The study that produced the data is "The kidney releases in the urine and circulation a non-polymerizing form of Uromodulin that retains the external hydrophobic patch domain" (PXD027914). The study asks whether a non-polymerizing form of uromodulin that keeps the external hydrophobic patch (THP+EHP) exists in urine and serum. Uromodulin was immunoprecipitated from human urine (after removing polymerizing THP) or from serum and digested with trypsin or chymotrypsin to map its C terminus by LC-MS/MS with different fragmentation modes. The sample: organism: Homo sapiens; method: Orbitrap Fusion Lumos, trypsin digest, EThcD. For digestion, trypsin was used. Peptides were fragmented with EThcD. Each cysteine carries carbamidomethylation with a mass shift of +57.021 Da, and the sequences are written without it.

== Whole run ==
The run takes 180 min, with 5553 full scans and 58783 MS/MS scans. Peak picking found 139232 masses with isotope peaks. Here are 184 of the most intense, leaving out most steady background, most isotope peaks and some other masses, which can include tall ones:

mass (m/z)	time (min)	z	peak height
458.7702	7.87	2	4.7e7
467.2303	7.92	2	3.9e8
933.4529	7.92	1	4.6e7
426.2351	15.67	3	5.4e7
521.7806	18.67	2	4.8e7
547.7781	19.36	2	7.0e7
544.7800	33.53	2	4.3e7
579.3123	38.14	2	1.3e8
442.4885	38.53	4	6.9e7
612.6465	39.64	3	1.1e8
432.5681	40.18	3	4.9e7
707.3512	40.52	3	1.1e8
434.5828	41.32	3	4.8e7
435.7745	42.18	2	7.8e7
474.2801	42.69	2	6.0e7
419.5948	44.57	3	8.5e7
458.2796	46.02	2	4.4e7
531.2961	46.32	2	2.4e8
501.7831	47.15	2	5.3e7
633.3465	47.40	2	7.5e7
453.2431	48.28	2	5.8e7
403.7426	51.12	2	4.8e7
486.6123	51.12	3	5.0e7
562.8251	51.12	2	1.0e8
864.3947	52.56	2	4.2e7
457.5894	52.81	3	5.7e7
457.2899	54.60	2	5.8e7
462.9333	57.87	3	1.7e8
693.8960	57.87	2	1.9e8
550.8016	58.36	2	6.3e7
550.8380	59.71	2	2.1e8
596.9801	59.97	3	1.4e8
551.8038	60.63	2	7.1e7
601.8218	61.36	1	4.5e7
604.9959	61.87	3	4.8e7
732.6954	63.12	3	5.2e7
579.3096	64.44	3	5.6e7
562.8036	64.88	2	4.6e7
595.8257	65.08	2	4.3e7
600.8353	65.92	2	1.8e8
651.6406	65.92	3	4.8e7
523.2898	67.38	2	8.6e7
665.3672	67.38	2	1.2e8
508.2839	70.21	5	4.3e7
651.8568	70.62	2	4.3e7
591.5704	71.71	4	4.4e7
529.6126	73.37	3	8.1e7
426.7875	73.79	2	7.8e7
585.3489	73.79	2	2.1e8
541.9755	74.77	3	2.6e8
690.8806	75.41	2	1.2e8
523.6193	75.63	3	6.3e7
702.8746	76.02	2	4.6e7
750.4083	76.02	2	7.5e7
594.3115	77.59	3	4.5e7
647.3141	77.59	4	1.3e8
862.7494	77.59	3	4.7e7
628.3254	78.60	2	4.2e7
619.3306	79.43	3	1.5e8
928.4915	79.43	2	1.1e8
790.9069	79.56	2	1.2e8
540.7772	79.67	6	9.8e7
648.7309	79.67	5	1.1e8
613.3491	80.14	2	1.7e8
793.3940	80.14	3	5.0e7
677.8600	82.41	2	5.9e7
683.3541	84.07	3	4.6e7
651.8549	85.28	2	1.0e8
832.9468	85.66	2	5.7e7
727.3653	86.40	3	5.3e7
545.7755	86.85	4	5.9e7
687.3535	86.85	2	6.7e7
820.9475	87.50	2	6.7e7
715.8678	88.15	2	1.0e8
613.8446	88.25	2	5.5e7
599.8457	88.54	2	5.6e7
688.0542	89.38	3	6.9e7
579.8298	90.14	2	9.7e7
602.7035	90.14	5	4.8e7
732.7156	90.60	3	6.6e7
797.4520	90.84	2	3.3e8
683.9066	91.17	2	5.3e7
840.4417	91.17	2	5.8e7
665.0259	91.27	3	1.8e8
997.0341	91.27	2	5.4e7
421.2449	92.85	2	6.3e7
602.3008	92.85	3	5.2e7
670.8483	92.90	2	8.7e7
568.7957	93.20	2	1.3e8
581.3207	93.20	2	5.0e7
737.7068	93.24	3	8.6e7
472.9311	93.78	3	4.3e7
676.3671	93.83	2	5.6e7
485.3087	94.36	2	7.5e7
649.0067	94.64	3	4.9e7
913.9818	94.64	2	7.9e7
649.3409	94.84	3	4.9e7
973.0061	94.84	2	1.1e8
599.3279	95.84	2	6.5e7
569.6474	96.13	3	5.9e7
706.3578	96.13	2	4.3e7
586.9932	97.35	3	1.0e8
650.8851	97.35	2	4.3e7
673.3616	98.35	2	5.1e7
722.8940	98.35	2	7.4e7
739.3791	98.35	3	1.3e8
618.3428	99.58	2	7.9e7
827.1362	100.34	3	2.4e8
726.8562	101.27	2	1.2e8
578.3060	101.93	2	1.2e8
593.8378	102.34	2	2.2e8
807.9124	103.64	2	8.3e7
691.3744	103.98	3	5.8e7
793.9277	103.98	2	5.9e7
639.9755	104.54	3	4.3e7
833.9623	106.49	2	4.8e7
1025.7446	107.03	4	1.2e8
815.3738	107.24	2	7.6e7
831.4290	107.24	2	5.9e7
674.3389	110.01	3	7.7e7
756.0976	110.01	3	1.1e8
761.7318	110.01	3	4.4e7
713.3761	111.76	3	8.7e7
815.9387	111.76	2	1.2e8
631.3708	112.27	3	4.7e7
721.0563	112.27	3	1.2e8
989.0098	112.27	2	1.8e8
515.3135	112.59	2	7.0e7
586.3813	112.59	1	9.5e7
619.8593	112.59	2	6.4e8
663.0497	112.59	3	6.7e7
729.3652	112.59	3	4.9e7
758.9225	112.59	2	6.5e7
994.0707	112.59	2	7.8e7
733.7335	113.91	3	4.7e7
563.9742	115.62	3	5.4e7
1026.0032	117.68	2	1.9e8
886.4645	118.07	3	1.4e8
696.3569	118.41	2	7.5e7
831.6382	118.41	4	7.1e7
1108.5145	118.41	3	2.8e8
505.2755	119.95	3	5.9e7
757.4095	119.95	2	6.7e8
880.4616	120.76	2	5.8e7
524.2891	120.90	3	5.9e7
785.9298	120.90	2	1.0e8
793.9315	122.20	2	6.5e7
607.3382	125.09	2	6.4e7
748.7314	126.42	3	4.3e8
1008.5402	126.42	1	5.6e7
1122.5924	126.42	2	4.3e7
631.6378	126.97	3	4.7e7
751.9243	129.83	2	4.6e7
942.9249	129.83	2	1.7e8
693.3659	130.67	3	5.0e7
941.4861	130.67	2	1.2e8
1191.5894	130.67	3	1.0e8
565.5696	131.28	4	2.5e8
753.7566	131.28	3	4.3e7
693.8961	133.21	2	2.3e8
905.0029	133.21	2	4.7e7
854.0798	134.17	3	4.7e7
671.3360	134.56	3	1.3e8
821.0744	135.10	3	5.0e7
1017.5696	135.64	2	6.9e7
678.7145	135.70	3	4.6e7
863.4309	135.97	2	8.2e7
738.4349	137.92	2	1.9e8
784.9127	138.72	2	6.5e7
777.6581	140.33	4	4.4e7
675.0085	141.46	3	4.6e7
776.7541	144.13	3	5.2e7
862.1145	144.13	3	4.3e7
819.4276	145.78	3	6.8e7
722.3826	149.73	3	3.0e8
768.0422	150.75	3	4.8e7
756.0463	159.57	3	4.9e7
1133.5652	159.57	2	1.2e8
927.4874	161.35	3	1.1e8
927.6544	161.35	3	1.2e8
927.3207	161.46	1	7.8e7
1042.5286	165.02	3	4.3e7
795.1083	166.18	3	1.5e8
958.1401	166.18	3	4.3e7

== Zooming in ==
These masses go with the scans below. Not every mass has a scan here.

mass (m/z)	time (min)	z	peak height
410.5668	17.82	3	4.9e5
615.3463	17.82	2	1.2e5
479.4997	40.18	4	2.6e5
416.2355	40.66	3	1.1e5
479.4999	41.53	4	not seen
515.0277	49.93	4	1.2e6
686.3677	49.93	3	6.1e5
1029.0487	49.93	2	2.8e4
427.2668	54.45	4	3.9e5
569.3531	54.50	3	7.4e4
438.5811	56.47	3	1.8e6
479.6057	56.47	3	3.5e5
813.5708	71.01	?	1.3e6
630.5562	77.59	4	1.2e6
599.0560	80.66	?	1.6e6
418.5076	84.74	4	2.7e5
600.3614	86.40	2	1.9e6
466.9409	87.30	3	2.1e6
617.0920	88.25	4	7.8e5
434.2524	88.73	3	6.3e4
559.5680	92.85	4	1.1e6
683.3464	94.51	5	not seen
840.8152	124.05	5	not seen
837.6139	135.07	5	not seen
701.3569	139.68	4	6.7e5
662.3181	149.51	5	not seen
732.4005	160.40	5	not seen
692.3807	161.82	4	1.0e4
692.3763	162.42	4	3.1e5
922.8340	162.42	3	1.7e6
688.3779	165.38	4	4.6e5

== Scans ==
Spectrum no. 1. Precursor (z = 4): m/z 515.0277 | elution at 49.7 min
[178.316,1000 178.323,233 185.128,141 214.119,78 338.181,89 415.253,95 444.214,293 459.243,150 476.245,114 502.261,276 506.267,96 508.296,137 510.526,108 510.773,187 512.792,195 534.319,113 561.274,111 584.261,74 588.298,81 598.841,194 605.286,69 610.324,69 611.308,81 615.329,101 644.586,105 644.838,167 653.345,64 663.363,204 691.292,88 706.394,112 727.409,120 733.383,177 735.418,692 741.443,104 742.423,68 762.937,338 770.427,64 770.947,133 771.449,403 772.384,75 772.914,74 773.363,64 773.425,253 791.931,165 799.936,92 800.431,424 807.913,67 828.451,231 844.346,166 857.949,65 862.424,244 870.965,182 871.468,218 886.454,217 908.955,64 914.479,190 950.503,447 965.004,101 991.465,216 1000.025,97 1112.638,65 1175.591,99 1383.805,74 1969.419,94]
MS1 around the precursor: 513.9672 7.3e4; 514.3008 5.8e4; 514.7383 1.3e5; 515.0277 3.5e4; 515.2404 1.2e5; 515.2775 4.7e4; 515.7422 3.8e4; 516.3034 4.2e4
Peak labels:
* 735.418 = y_13^2
* 799.936 = y_14^2
* 828.451 = y_15^2
* 615.329 = y_17^3
* 653.345 = y_18^3
* 459.243 = z_4
* 770.427 = z_7
* 534.319 = z_10^2
* 598.841 = z_11^2
* 663.363 = z_12^2
* 727.409 = z_13^2
* 870.965 = z_16^2
* 914.479 = z_17^2
* 214.119 = b_2
* 476.245 = c_5
* 605.286 = c_6
* 733.383 = c_7
* 862.424 = c_8
* 991.465 = c_9
* 1175.591 = c_11
* 588.298 = c_11^2
* 644.838 = c_12^2
* 800.431 = c_15^2
* 857.949 = c_16^2
* 886.454 = c_17^2
* 950.503 = c_18^2
* 510.526 = parent-H2O^4
* 510.773 = parent-NH3^4
* 185.128 = int(LA)
* 871.468 = z_16^2 iso1
Sequence: VNSTGEKEELALLPTDGKR
Match probability: 99%

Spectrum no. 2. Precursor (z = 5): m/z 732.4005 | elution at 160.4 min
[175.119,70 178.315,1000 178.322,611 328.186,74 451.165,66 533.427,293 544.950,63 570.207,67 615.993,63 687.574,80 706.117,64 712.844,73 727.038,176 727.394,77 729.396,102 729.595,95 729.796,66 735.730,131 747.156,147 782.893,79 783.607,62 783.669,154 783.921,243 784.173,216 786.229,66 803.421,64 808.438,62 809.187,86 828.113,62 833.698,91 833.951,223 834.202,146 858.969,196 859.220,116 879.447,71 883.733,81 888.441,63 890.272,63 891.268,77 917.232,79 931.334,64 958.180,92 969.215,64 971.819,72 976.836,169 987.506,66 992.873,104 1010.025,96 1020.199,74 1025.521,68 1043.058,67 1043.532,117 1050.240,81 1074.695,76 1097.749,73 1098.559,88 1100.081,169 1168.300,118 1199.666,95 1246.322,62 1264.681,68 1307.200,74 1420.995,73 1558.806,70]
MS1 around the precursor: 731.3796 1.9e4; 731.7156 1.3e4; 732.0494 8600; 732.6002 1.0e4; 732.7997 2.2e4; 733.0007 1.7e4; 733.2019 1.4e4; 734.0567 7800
Peak labels: none
Sequence: no confident match

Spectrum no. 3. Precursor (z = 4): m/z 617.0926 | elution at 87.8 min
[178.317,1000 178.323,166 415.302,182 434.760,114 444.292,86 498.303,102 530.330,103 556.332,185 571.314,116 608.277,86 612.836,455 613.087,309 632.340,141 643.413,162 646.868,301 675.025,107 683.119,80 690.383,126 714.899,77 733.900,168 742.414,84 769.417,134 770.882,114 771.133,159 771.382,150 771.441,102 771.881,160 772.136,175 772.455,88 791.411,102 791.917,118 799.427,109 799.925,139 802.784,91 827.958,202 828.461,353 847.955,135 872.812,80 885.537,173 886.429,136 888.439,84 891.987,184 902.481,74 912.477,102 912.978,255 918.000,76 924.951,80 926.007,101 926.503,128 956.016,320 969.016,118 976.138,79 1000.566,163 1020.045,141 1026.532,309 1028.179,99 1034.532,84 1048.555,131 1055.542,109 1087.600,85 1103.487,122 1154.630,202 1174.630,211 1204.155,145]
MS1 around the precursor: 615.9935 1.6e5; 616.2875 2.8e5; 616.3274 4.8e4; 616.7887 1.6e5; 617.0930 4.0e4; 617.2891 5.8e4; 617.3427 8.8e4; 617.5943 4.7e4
Peak labels:
* 444.292 = y_4
* 828.461 = y_7
* 799.427 = y_14^2
* 1034.532 = y_18^2
* 556.332 = z_5
* 646.868 = z_11^2
* 690.383 = z_12^2
* 733.900 = z_13^2
* 791.411 = z_14^2
* 847.955 = z_15^2
* 912.477 = z_16^2
* 969.016 = z_17^2
* 1026.532 = z_18^2
* 434.760 = b_8^2
* 415.302 = c_4
* 530.330 = c_5
* 643.413 = c_6
* 772.455 = c_7
* 885.537 = c_8
* 1000.566 = c_9
* 1087.600 = c_10
* 1174.630 = c_11
* 827.958 = c_15^2
* 891.987 = c_16^2
* 956.016 = c_17^2
* 1020.045 = c_18^2
* 1048.555 = c_19^2
* 1154.630 = c_21^2
* 612.836 = parent-NH3^4
* 613.087 = parent-NH3^4 iso1
* 791.917 = z_14^2 iso1
* 799.925 = y_14^2 iso1
Sequence: IKVGDIEIDSSRPLNQQQGLVR
Match probability: 99%

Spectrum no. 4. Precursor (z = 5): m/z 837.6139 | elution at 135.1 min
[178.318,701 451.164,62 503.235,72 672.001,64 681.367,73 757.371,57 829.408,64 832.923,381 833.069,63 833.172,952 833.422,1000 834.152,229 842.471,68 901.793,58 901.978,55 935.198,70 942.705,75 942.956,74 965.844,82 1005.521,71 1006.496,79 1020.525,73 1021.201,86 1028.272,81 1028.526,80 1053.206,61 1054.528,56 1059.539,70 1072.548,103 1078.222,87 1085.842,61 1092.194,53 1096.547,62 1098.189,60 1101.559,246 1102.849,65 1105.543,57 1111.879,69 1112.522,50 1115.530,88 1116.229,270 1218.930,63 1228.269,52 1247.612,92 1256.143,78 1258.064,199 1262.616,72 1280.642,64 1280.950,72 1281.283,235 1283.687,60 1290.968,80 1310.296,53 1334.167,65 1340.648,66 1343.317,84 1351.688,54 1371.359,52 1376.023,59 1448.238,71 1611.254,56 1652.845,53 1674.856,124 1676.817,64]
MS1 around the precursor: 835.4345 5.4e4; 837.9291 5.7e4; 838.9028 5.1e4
Peak labels:
* 842.471 = y_8
* 901.978 = z_17^2
* 1228.269 = z_35^3
* 1085.842 = b_30^3
* 503.235 = c_4
* 1218.930 = c_34^3
* 1280.950 = c_36^3
* 1281.283 = c_36^3 iso1
Sequence: YHQGFSSNVMTTGGEVHLAMAFNPSHLEIVSPVVEGSVR
Match probability: 60%

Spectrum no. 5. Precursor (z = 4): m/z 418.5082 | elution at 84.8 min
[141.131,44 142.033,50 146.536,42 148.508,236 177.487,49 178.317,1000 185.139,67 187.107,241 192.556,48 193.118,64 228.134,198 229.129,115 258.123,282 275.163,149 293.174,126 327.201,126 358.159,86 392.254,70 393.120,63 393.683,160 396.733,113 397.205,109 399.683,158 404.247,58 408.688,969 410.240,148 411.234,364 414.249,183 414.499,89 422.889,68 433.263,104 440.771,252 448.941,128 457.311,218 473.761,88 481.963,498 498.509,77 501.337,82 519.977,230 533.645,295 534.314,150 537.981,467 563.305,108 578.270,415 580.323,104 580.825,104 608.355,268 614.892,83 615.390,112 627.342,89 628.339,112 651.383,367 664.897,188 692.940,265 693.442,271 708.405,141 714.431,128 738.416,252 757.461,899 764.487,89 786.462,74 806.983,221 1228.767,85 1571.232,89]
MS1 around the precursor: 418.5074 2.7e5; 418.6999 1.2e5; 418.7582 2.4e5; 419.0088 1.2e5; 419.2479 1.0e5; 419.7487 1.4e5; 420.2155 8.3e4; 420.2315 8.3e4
Peak labels:
* 440.771 = y_7^2
* 448.941 = y_11^3
* 481.963 = y_12^3
* 519.977 = y_13^3
* 608.355 = z_10^2
* 664.897 = z_11^2
* 714.431 = z_12^2
* 228.134 = b_2
* 327.201 = b_3
* 457.311 = c_4
* 1228.767 = c_11
* 614.892 = c_11^2
* 692.940 = c_12^2
* 757.461 = c_13^2
* 414.249 = parent-NH3^4
* 414.499 = parent-NH3^4 iso1
* 615.390 = c_11^2 iso1
* 693.442 = c_12^2 iso1
Sequence: LNVITLHLPPLRER
Match probability: 99%

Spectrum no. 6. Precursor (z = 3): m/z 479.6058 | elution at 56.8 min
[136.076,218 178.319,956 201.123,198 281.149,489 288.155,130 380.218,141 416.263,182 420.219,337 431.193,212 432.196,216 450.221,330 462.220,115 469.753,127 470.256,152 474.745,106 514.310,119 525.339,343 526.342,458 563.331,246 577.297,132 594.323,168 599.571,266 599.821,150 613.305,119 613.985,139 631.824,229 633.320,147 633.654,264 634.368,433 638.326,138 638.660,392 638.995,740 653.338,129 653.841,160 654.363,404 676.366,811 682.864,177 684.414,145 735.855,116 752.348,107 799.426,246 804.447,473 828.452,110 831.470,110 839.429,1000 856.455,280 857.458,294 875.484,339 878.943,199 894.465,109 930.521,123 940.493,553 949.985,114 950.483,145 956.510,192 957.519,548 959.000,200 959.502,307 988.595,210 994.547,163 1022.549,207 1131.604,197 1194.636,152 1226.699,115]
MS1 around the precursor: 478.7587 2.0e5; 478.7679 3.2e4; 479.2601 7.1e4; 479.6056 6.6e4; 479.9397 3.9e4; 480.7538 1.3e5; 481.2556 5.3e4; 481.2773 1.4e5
Peak labels:
* 416.263 = z_4
* 563.331 = z_5
* 634.368 = z_6
* 988.595 = z_9
* 1226.699 = z_11
* 450.221 = c_4
* 804.447 = c_7
* 875.484 = c_8
* 1022.549 = c_9
* 1194.636 = c_11
* 654.363 = c_12^2
Sequence: GHTHLLQAFATLK
Match probability: 99%

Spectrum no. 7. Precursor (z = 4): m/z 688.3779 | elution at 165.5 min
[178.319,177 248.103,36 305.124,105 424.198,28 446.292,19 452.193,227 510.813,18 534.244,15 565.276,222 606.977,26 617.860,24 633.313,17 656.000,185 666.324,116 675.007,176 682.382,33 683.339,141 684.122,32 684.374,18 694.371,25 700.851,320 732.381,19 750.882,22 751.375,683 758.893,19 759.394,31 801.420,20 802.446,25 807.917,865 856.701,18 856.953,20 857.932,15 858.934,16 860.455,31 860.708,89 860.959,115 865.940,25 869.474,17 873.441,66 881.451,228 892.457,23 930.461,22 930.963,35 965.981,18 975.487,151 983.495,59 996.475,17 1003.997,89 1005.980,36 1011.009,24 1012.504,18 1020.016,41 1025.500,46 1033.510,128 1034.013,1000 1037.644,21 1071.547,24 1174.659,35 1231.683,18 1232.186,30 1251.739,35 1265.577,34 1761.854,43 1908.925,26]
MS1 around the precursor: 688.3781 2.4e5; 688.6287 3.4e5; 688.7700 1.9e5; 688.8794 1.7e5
Peak labels:
* 534.244 = y_4
* 633.313 = y_5
* 732.381 = y_6
* 694.371 = y_13^2
* 758.893 = y_14^2
* 865.940 = y_16^2
* 930.461 = y_17^2
* 965.981 = y_18^2
* 750.882 = z_14^2
* 857.932 = z_16^2
* 869.474 = z_24^3
* 446.292 = b_9^2
* 510.813 = b_10^2
* 617.860 = b_12^2
* 682.382 = b_13^2
* 1037.644 = c_10
* 1251.739 = c_12
* 1174.659 = c_23^2
* 1231.683 = c_24^2
* 684.122 = parent-NH3^4
* 684.374 = parent-NH3^4 iso1
* 759.394 = y_14^2 iso1
* 930.963 = y_17^2 iso1
* 1232.186 = c_24^2 iso1
Sequence: AGRPLLIVAEDVEGEALATLVVNNMR
Match probability: 90%

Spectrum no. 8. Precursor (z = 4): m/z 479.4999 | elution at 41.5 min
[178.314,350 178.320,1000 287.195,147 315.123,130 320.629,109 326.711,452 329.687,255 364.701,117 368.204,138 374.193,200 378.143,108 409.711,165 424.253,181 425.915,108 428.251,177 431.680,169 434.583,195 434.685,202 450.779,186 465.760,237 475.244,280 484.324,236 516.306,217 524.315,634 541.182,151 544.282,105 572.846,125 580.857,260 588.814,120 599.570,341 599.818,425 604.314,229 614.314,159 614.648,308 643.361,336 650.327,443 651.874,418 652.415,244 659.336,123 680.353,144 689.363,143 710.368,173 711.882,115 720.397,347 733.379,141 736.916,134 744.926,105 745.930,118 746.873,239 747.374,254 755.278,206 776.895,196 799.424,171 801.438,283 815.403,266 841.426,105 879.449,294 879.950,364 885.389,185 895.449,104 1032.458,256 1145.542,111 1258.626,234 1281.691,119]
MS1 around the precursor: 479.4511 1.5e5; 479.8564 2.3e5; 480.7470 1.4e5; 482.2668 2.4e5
Peak labels:
* 450.779 = y_7^2
* 524.315 = y_8^2
* 580.857 = y_9^2
* 425.915 = y_10^3
* 744.926 = y_12^2
* 287.195 = z_2
* 424.253 = z_3
* 329.687 = z_5^2
* 516.306 = z_8^2
* 572.846 = z_9^2
* 736.916 = z_12^2
* 801.438 = z_13^2
* 541.182 = b_4
* 320.629 = b_5^2
* 755.278 = b_6
* 378.143 = b_6^2
* 434.685 = b_7^2
* 315.123 = c_2
* 885.389 = c_7
* 1032.458 = c_8
* 1145.542 = c_9
* 1258.626 = c_10
* 746.873 = c_12^2
* 815.403 = c_13^2
* 879.449 = c_14^2
* 475.244 = parent-NH3^4
* 747.374 = c_12^2 iso1
* 879.950 = c_14^2 iso1
Sequence: HCENVDIFILHPHKR
Match probability: 99%

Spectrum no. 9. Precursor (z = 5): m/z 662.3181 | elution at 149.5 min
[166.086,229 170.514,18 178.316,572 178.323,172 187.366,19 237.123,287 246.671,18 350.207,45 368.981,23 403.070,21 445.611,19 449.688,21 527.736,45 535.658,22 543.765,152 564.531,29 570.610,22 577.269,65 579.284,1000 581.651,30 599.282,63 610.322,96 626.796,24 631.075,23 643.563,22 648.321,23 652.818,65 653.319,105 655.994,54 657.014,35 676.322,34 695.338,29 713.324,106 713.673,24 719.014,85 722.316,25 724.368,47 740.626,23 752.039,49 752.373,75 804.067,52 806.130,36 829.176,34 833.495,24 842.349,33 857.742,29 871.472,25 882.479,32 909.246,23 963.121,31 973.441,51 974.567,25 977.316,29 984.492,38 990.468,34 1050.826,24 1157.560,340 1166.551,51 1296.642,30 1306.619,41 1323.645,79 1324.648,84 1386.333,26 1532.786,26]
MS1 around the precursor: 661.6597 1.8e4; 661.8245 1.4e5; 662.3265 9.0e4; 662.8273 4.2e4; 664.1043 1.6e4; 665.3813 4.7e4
Peak labels: none
Sequence: no confident match

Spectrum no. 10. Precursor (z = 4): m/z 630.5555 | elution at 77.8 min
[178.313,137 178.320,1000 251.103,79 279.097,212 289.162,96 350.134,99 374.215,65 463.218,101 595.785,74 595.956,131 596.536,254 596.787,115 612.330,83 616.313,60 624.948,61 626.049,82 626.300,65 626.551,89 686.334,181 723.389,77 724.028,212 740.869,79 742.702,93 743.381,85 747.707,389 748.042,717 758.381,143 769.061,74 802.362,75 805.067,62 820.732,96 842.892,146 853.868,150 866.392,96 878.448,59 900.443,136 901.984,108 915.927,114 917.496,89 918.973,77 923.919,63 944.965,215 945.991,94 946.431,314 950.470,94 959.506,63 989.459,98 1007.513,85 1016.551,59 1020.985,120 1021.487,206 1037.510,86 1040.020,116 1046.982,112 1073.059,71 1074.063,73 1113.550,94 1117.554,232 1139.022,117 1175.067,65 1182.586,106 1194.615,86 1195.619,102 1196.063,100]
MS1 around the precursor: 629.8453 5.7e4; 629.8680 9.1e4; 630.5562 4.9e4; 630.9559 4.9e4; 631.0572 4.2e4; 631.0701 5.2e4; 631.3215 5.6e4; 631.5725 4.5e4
Peak labels:
* 686.334 = y_17^3
* 724.028 = y_18^3
* 747.707 = y_19^3
* 917.496 = z_8
* 842.892 = z_14^2
* 1020.985 = z_17^2
* 279.097 = b_2
* 350.134 = b_3
* 463.218 = b_4
* 950.470 = c_8
* 802.362 = c_13^2
* 866.392 = c_14^2
* 915.927 = c_15^2
* 989.459 = c_16^2
* 1139.022 = c_19^2
* 251.103 = a_2
* 626.049 = parent-H2O^4
* 626.300 = parent-NH3^4
* 626.551 = parent-NH3^4 iso1
* 748.042 = y_19^3 iso1
* 1021.487 = z_17^2 iso1
Sequence: DYAIKPMNCPCHVQVFNQGLK
Match probability: 99%

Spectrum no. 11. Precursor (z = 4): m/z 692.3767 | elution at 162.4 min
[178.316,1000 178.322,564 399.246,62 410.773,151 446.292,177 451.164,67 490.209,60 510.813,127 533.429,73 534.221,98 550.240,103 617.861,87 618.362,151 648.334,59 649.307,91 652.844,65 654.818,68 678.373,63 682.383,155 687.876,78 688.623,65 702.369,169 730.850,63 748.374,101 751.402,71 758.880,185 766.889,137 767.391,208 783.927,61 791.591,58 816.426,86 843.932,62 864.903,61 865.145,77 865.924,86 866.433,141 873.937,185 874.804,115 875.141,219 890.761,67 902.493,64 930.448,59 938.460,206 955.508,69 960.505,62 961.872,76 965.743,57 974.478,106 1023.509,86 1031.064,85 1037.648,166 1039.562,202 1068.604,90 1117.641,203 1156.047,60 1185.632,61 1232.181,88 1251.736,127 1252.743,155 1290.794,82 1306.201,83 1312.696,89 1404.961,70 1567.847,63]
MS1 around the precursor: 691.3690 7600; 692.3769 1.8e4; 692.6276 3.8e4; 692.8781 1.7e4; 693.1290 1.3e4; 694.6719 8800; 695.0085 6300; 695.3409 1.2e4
Against scan 7, this peptide measures about 16.00 Da heavier. The peaks in common include scan 7's b_9^2, b_10^2, b_12^2, b_13^2, c_10 and c_12. Moved by the same mass, divided by the ion's charge: that scan's y_4 to 550.240, y_5 to 649.307, y_6 to 748.374, y_13^2 to 702.369, y_14^2 to 766.889.
Peak labels:
* 550.240 = y_4
* 649.307 = y_5
* 748.374 = y_6
* 702.369 = y_13^2
* 766.889 = y_14^2
* 816.426 = y_15^2
* 873.937 = y_16^2
* 938.460 = y_17^2
* 1023.509 = y_19^2
* 534.221 = z_4
* 758.880 = z_14^2
* 865.924 = z_16^2
* 930.448 = z_17^2
* 874.804 = z_24^3
* 410.773 = b_8^2
* 446.292 = b_9^2
* 510.813 = b_10^2
* 617.861 = b_12^2
* 682.383 = b_13^2
* 399.246 = c_4
* 1037.648 = c_10
* 1251.736 = c_12
* 783.927 = c_15^2
* 1117.641 = c_22^2
* 1567.847 = y_15-CH4SO
* 687.876 = parent-H2O^4
* 767.391 = y_14^2 iso1
* 866.433 = z_16^2 iso1
* 875.141 = z_24^3 iso1
* 1252.743 = c_12 iso1
Sequence: AGRPLLIVAEDVEGEALATLVVNNM(+15.99)R
Match probability: 99%

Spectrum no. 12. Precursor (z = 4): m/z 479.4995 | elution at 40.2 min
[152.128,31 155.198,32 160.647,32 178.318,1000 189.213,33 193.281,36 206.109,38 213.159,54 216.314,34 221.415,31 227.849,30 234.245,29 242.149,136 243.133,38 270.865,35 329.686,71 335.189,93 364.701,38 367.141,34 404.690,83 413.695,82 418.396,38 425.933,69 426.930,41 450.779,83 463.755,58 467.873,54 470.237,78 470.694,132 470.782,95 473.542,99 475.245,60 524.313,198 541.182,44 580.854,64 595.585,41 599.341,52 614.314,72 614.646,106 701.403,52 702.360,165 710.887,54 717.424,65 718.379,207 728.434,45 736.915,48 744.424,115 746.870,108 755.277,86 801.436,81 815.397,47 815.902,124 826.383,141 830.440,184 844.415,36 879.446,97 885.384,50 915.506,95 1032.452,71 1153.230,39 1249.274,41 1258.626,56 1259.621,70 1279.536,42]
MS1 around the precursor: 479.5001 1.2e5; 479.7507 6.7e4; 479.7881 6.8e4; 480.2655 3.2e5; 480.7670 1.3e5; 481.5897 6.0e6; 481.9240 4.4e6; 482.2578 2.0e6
Same precursor as scan 8. Shared peaks include that scan's c_13^2, c_14^2, y_7^2, y_8^2, y_9^2, z_5^2, z_12^2 and z_13^2.
Peak labels:
* 450.779 = y_7^2
* 524.313 = y_8^2
* 580.854 = y_9^2
* 329.686 = z_5^2
* 736.915 = z_12^2
* 801.436 = z_13^2
* 541.182 = b_4
* 755.277 = b_6
* 885.384 = c_7
* 1032.452 = c_8
* 1258.626 = c_10
* 746.870 = c_12^2
* 815.397 = c_13^2
* 879.446 = c_14^2
* 475.245 = parent-NH3^4
* 1259.621 = c_10 iso1
Sequence: HCENVDIFILHPHKR
Match probability: 99%

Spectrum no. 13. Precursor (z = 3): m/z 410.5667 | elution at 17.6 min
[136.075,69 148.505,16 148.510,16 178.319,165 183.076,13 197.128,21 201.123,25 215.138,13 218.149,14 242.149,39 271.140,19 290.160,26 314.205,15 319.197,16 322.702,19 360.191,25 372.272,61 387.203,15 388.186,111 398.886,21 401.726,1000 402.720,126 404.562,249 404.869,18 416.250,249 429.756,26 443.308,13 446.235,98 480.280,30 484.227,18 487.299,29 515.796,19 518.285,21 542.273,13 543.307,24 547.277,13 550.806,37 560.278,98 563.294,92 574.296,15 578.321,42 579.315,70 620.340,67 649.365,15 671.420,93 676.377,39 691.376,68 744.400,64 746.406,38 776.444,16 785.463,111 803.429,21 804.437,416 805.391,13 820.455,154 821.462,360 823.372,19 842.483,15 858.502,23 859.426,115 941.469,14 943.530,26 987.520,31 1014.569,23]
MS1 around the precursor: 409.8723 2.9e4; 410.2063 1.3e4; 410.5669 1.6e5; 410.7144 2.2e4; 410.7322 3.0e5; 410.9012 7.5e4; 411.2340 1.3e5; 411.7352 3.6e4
Peak labels:
* 858.502 = y_8
* 429.756 = y_8^2
* 480.280 = y_9^2
* 515.796 = y_10^2
* 372.272 = z_3
* 487.299 = z_4
* 671.420 = z_6
* 785.463 = z_7
* 842.483 = z_8
* 943.530 = z_9
* 1014.569 = z_10
* 543.307 = z_11^2
* 271.140 = b_3
* 446.235 = c_5
* 560.278 = c_6
* 744.400 = c_8
* 859.426 = c_9
* 987.520 = c_10
* 550.806 = c_11^2
* 183.076 = b_2-NH3
* 404.562 = parent-H2O^3
Sequence: QAATGNAIDKLK
Match probability: 99%

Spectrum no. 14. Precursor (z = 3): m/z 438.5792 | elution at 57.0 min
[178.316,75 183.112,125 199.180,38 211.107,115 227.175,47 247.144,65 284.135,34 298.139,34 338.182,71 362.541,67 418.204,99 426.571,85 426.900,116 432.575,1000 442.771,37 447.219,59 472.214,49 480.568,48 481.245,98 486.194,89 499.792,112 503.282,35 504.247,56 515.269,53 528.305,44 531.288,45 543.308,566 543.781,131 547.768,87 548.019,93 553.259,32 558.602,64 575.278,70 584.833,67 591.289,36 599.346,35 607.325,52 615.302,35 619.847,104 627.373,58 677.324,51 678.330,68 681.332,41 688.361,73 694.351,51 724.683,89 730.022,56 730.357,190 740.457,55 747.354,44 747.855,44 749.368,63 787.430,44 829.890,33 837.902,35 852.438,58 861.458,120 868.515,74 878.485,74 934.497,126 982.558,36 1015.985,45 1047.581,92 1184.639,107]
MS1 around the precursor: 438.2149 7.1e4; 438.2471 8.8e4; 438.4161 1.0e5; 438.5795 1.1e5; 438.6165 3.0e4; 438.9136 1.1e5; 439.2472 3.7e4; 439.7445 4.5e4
Peak labels:
* 442.771 = y_7^2
* 499.792 = y_8^2
* 543.308 = y_9^2
* 362.541 = y_9^3
* 528.305 = z_4
* 627.373 = z_5
* 740.457 = z_6
* 868.515 = z_7
* 982.558 = z_8
* 584.833 = z_10^2
* 447.219 = c_4
* 575.278 = c_5
* 688.361 = c_6
* 787.430 = c_7
* 934.497 = c_8
* 1047.581 = c_9
* 1184.639 = c_10
* 211.107 = b_2-H2O
* 298.139 = b_3-H2O
* 432.575 = parent-H2O^3
* 247.144 = int(VF)
Sequence: EVSNQLVFLHK
Match probability: 99%

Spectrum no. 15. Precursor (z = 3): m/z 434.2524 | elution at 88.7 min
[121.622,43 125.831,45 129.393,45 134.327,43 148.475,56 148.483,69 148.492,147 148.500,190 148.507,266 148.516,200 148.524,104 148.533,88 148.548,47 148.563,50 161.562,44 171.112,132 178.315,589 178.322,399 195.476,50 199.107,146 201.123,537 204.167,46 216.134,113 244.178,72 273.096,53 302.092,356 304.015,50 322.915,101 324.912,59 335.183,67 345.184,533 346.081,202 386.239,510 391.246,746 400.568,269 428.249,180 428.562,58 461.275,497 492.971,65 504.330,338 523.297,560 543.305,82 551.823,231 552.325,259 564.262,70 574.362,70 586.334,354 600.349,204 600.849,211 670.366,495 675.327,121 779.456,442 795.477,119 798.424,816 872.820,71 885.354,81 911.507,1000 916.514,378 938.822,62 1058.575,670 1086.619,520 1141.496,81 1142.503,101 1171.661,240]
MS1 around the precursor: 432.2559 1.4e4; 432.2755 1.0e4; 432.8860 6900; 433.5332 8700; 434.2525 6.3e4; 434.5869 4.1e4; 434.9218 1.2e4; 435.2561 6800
Peak labels:
* 795.477 = y_6
* 551.823 = y_9^2
* 600.349 = y_10^2
* 400.568 = y_10^3
* 244.178 = z_2
* 391.246 = z_3
* 504.330 = z_4
* 779.456 = z_6
* 916.514 = z_7
* 1086.619 = z_9
* 199.107 = b_2
* 216.134 = c_2
* 386.239 = c_4
* 523.297 = c_5
* 670.366 = c_6
* 798.424 = c_7
* 911.507 = c_8
* 1058.575 = c_9
* 1171.661 = c_10
* 586.334 = c_10^2
* 543.305 = y_9-NH3^2
* 171.112 = a_2
* 428.249 = parent-H2O^3
* 552.325 = y_9^2 iso1
* 600.849 = y_10^2 iso1
Sequence: TPLGHFQLFLK
Match probability: 99%

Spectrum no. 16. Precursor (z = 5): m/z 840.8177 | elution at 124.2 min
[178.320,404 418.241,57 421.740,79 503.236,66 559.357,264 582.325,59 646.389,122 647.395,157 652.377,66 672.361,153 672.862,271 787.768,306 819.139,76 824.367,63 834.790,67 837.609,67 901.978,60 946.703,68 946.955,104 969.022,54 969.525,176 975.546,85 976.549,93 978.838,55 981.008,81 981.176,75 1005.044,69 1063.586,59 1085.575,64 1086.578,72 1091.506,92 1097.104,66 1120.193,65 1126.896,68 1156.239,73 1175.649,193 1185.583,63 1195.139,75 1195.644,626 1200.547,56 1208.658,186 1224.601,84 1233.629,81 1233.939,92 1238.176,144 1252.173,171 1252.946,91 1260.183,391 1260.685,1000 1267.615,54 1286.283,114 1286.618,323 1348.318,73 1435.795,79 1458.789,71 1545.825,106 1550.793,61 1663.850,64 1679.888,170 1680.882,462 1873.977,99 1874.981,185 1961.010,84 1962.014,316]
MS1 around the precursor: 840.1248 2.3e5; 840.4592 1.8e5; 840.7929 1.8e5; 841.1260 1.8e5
Peak labels:
* 418.241 = y_4
* 421.740 = y_8^2
* 901.978 = z_17^2
* 1120.193 = b_31^3
* 503.236 = c_4
* 824.367 = c_7
* 1286.283 = c_36^3
* 1348.318 = c_38^3
* 1286.618 = c_36^3 iso1
Sequence: YHQGFSSNVM(+15.99)TTGGEVHLAMAFNPSHLEIVSPVVEGSVR
Match probability: 35%
Other possibilities: YHQGFSSNVMTTGGEVHLAM(+15.99)AFNPSHLEIVSPVVEGSVR, 25%
Same sequence; the site is what is uncertain.

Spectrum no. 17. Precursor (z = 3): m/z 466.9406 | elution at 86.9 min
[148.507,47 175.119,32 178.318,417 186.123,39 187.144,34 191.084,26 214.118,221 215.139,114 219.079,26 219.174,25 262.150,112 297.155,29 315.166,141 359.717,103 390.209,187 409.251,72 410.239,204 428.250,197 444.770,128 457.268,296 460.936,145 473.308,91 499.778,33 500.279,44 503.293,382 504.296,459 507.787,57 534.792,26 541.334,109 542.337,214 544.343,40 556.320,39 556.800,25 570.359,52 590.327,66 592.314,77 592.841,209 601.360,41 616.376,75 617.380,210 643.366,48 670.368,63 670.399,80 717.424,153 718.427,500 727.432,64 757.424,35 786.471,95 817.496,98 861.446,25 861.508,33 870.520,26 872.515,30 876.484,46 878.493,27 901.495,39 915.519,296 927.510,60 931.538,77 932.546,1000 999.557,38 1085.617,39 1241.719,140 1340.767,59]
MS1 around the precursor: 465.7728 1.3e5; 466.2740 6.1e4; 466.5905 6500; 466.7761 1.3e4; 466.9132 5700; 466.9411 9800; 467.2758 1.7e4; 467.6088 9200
Peak labels:
* 175.119 = y_1
* 507.787 = y_9^2
* 592.841 = y_11^2
* 643.366 = y_12^2
* 727.432 = z_6
* 927.510 = z_8
* 499.778 = z_9^2
* 556.320 = z_10^2
* 215.139 = b_2
* 473.308 = c_5
* 544.343 = c_6
* 786.471 = c_8
* 901.495 = c_9
* 1085.617 = c_11
* 1241.719 = c_12
* 999.557 = z_9+H
* 187.144 = a_2
* 460.936 = parent-H2O^3
Sequence: LTGLAAELDALRR
Match probability: 99%

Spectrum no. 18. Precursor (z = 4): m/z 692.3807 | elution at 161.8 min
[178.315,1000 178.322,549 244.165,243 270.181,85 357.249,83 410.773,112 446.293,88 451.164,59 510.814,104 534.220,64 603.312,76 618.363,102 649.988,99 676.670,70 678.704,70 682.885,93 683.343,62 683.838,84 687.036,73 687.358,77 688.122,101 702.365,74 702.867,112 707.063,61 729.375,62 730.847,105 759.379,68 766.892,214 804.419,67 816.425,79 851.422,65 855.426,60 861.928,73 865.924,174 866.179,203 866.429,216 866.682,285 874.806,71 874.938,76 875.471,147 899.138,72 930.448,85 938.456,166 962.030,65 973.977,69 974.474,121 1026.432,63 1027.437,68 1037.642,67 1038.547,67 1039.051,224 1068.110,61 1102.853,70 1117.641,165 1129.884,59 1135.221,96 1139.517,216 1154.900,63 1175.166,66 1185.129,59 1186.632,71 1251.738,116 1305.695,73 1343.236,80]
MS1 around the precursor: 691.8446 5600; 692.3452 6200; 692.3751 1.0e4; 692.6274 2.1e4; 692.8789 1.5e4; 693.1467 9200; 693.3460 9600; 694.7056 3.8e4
Same precursor as scan 11. Recurring here: that scan's y_13^2, y_14^2, y_15^2, y_17^2, z_4, z_16^2, z_17^2 and z_24^3.
Peak labels:
* 702.365 = y_13^2
* 766.892 = y_14^2
* 816.425 = y_15^2
* 938.456 = y_17^2
* 973.977 = y_18^2
* 534.220 = z_4
* 865.924 = z_16^2
* 930.448 = z_17^2
* 1185.129 = z_22^2
* 874.806 = z_24^3
* 410.773 = b_8^2
* 446.293 = b_9^2
* 510.814 = b_10^2
* 1037.642 = c_10
* 1251.738 = c_12
* 962.030 = c_19^2
* 1068.110 = c_21^2
* 1117.641 = c_22^2
* 688.122 = parent-NH3^4
* 702.867 = y_13^2 iso1
* 866.429 = z_16^2 iso1
* 974.474 = y_18^2 iso1
Sequence: AGRPLLIVAEDVEGEALATLVVNNM(+15.99)R
Match probability: 90%

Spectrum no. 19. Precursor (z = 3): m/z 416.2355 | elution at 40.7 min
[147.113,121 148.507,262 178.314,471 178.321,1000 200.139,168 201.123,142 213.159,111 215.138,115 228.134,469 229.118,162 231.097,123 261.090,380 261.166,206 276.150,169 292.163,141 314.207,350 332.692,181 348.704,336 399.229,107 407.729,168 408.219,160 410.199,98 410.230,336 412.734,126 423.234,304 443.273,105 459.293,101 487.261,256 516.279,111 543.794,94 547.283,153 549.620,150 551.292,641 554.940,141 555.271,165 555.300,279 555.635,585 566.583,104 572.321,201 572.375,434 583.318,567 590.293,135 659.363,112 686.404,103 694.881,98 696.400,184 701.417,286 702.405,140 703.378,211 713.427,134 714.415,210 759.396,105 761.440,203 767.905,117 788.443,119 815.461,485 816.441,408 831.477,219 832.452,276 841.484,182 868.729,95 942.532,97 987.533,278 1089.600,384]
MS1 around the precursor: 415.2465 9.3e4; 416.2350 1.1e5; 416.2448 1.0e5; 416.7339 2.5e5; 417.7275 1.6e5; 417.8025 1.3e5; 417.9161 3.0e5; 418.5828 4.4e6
Peak labels:
* 423.234 = y_3
* 551.292 = y_4
* 276.150 = y_4^2
* 332.692 = y_5^2
* 761.440 = z_6
* 987.533 = z_8
* 572.321 = z_9^2
* 583.318 = b_5
* 292.163 = b_5^2
* 696.400 = b_6
* 348.704 = b_6^2
* 412.734 = b_7^2
* 261.166 = c_2
* 487.261 = c_4
* 713.427 = c_6
* 841.484 = c_7
* 942.532 = c_8
* 1089.600 = c_9
* 408.219 = z_3+H
* 410.230 = parent-H2O^3
Sequence: SREPLIQTFR
Match probability: 99%

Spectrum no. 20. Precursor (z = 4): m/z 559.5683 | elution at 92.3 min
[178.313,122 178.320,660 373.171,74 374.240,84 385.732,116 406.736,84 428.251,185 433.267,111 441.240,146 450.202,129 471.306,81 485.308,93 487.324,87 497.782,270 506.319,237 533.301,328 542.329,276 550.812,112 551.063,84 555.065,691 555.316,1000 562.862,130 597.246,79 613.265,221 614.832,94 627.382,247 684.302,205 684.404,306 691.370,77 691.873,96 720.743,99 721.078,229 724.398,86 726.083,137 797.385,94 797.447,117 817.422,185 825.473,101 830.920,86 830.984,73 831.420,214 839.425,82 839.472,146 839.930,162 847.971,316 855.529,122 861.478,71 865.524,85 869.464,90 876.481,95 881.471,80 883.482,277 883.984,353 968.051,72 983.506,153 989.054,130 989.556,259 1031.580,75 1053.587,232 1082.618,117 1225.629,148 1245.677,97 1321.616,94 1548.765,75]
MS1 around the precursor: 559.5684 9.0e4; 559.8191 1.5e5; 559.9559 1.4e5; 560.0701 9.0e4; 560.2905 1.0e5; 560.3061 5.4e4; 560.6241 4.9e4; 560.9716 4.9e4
Peak labels:
* 374.240 = y_3
* 487.324 = y_4
* 385.732 = y_6^2
* 471.306 = z_4
* 869.464 = z_7
* 983.506 = z_8
* 1225.629 = z_10
* 691.370 = z_11^2
* 797.447 = z_13^2
* 847.971 = z_14^2
* 876.481 = z_15^2
* 989.054 = z_17^2
* 485.308 = c_4
* 542.329 = c_5
* 855.529 = c_8
* 506.319 = c_9^2
* 562.862 = c_10^2
* 627.382 = c_11^2
* 684.404 = c_12^2
* 883.482 = c_15^2
* 989.556 = c_17^2
* 724.398 = b_13-H2O^2
* 555.065 = parent-H2O^4
* 555.316 = parent-NH3^4
* 691.873 = z_11^2 iso1
* 883.984 = c_15^2 iso1
Sequence: ELKPGTVIRLENDPWLVQK
Match probability: 99%
Apparently also in the isolation window: IINEPTAAALAYGMDK [z=3] - y_4 450.202, y_5 613.265, y_6 684.302, y_7 797.385, b_9 881.471

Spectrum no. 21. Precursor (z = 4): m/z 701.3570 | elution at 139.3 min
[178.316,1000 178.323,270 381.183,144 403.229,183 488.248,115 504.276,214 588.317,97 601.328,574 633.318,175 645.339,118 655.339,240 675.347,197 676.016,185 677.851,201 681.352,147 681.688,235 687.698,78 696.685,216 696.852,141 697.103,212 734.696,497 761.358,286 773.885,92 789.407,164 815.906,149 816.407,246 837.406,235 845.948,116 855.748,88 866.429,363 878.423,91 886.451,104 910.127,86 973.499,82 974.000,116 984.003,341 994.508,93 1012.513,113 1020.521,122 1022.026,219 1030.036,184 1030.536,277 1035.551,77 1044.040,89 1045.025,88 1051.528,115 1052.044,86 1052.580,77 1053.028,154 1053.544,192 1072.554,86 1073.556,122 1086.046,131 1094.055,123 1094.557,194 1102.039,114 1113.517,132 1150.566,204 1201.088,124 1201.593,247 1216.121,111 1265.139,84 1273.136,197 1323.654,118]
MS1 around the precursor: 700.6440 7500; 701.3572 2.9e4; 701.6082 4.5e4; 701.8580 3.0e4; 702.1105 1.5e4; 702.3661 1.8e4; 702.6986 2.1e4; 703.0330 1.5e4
Peak labels:
* 504.276 = y_4
* 601.328 = y_5
* 761.358 = y_6
* 381.183 = y_6^2
* 488.248 = y_8^2
* 1020.521 = y_17^2
* 1094.055 = y_18^2
* 1072.554 = z_9
* 789.407 = z_13^2
* 845.948 = z_14^2
* 984.003 = z_16^2
* 1012.513 = z_17^2
* 675.347 = z_17^3
* 1086.046 = z_18^2
* 1150.566 = z_19^2
* 1201.088 = z_20^2
* 1265.139 = z_21^2
* 886.451 = z_23^3
* 681.352 = b_18^3
* 734.696 = b_19^3
* 403.229 = c_4
* 633.318 = c_6
* 837.406 = c_8
* 1113.517 = c_10
* 677.851 = c_12^2
* 815.906 = c_14^2
* 866.429 = c_15^2
* 973.499 = c_17^2
* 1030.036 = c_18^2
* 1073.556 = z_9+H
* 696.852 = parent-H2O^4
* 697.103 = parent-NH3^4
* 681.688 = b_18^3 iso1
* 816.407 = c_14^2 iso1
* 974.000 = c_17^2 iso1
* 1030.536 = c_18^2 iso1
* 1094.557 = y_18^2 iso1
* 1201.593 = z_20^2 iso1
Sequence: EAGKTEFGEFLKFETLTLCPIDTR
Match probability: 99%

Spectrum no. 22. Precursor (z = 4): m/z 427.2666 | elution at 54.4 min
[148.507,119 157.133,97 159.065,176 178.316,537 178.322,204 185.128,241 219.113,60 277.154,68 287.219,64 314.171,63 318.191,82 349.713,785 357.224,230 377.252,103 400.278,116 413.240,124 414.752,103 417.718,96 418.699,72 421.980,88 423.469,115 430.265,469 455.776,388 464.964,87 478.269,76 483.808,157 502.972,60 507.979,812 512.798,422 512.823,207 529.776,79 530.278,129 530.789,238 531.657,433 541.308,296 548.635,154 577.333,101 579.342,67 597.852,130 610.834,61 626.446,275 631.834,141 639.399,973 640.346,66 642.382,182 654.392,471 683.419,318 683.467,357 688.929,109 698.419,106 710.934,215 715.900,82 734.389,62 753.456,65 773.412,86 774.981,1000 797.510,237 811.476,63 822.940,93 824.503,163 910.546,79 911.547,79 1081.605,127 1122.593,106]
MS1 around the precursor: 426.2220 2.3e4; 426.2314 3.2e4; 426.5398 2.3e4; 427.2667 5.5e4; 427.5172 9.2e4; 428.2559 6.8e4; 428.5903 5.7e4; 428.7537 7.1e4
Peak labels:
* 464.964 = y_12^3
* 507.979 = y_13^3
* 531.657 = y_14^3
* 400.278 = z_3
* 626.446 = z_5
* 683.467 = z_6
* 797.510 = z_7
* 512.823 = z_9^2
* 639.399 = z_11^2
* 688.929 = z_12^2
* 753.456 = z_13^2
* 185.128 = b_2
* 314.171 = b_3
* 413.240 = b_4
* 430.265 = c_4
* 683.419 = c_6
* 811.476 = c_7
* 910.546 = c_8
* 455.776 = c_8^2
* 512.798 = c_9^2
* 1081.605 = c_10
* 541.308 = c_10^2
* 597.852 = c_11^2
* 654.392 = c_12^2
* 710.934 = c_13^2
* 774.981 = c_14^2
* 157.133 = a_2
* 911.547 = c_8 iso1
Sequence: IAEVRPQVNGIILKR
Match probability: 99%

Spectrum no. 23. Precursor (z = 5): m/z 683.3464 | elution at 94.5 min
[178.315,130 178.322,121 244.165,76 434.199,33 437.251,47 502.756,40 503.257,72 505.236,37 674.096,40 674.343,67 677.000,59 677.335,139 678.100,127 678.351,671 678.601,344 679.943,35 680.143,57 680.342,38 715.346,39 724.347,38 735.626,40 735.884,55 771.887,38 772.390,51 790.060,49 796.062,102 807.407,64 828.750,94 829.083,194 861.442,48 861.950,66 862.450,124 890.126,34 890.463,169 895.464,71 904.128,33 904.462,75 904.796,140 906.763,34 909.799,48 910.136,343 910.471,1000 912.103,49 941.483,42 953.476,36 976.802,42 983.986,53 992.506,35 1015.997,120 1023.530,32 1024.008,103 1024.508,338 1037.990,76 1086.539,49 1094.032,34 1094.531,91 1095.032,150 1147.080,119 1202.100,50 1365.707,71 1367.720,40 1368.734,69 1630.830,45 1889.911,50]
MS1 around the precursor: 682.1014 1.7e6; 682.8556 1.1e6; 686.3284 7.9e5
Peak labels: none
Sequence: no confident match

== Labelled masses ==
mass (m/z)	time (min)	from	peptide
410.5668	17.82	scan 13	QAATGNAIDKLK
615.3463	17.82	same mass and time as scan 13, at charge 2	QAATGNAIDKLK
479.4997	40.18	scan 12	HCENVDIFILHPHKR
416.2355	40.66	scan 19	SREPLIQTFR
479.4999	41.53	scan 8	HCENVDIFILHPHKR
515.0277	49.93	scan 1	VNSTGEKEELALLPTDGKR
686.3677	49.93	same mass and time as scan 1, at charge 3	VNSTGEKEELALLPTDGKR
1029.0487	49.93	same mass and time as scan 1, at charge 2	VNSTGEKEELALLPTDGKR
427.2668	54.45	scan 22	IAEVRPQVNGIILKR
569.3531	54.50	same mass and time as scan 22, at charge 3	IAEVRPQVNGIILKR
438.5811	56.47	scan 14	EVSNQLVFLHK
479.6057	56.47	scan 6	GHTHLLQAFATLK
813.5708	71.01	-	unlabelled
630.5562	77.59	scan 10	DYAIKPMNCPCHVQVFNQGLK
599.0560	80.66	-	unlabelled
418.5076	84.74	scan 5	LNVITLHLPPLRER
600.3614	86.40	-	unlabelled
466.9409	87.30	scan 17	LTGLAAELDALRR
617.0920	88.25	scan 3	IKVGDIEIDSSRPLNQQQGLVR
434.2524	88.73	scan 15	TPLGHFQLFLK
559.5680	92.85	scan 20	ELKPGTVIRLENDPWLVQK
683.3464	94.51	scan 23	unlabelled
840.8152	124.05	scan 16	YHQGFSSNVM(+15.99)TTGGEVHLAMAFNPSHLEIVSPVVEGSVR (only a guess)
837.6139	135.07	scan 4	YHQGFSSNVMTTGGEVHLAMAFNPSHLEIVSPVVEGSVR (uncertain)
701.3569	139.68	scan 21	EAGKTEFGEFLKFETLTLCPIDTR
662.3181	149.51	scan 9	unlabelled
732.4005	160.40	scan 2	unlabelled
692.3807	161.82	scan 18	AGRPLLIVAEDVEGEALATLVVNNM(+15.99)R
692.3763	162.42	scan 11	AGRPLLIVAEDVEGEALATLVVNNM(+15.99)R
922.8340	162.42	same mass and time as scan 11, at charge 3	AGRPLLIVAEDVEGEALATLVVNNM(+15.99)R
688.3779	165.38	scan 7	AGRPLLIVAEDVEGEALATLVVNNMR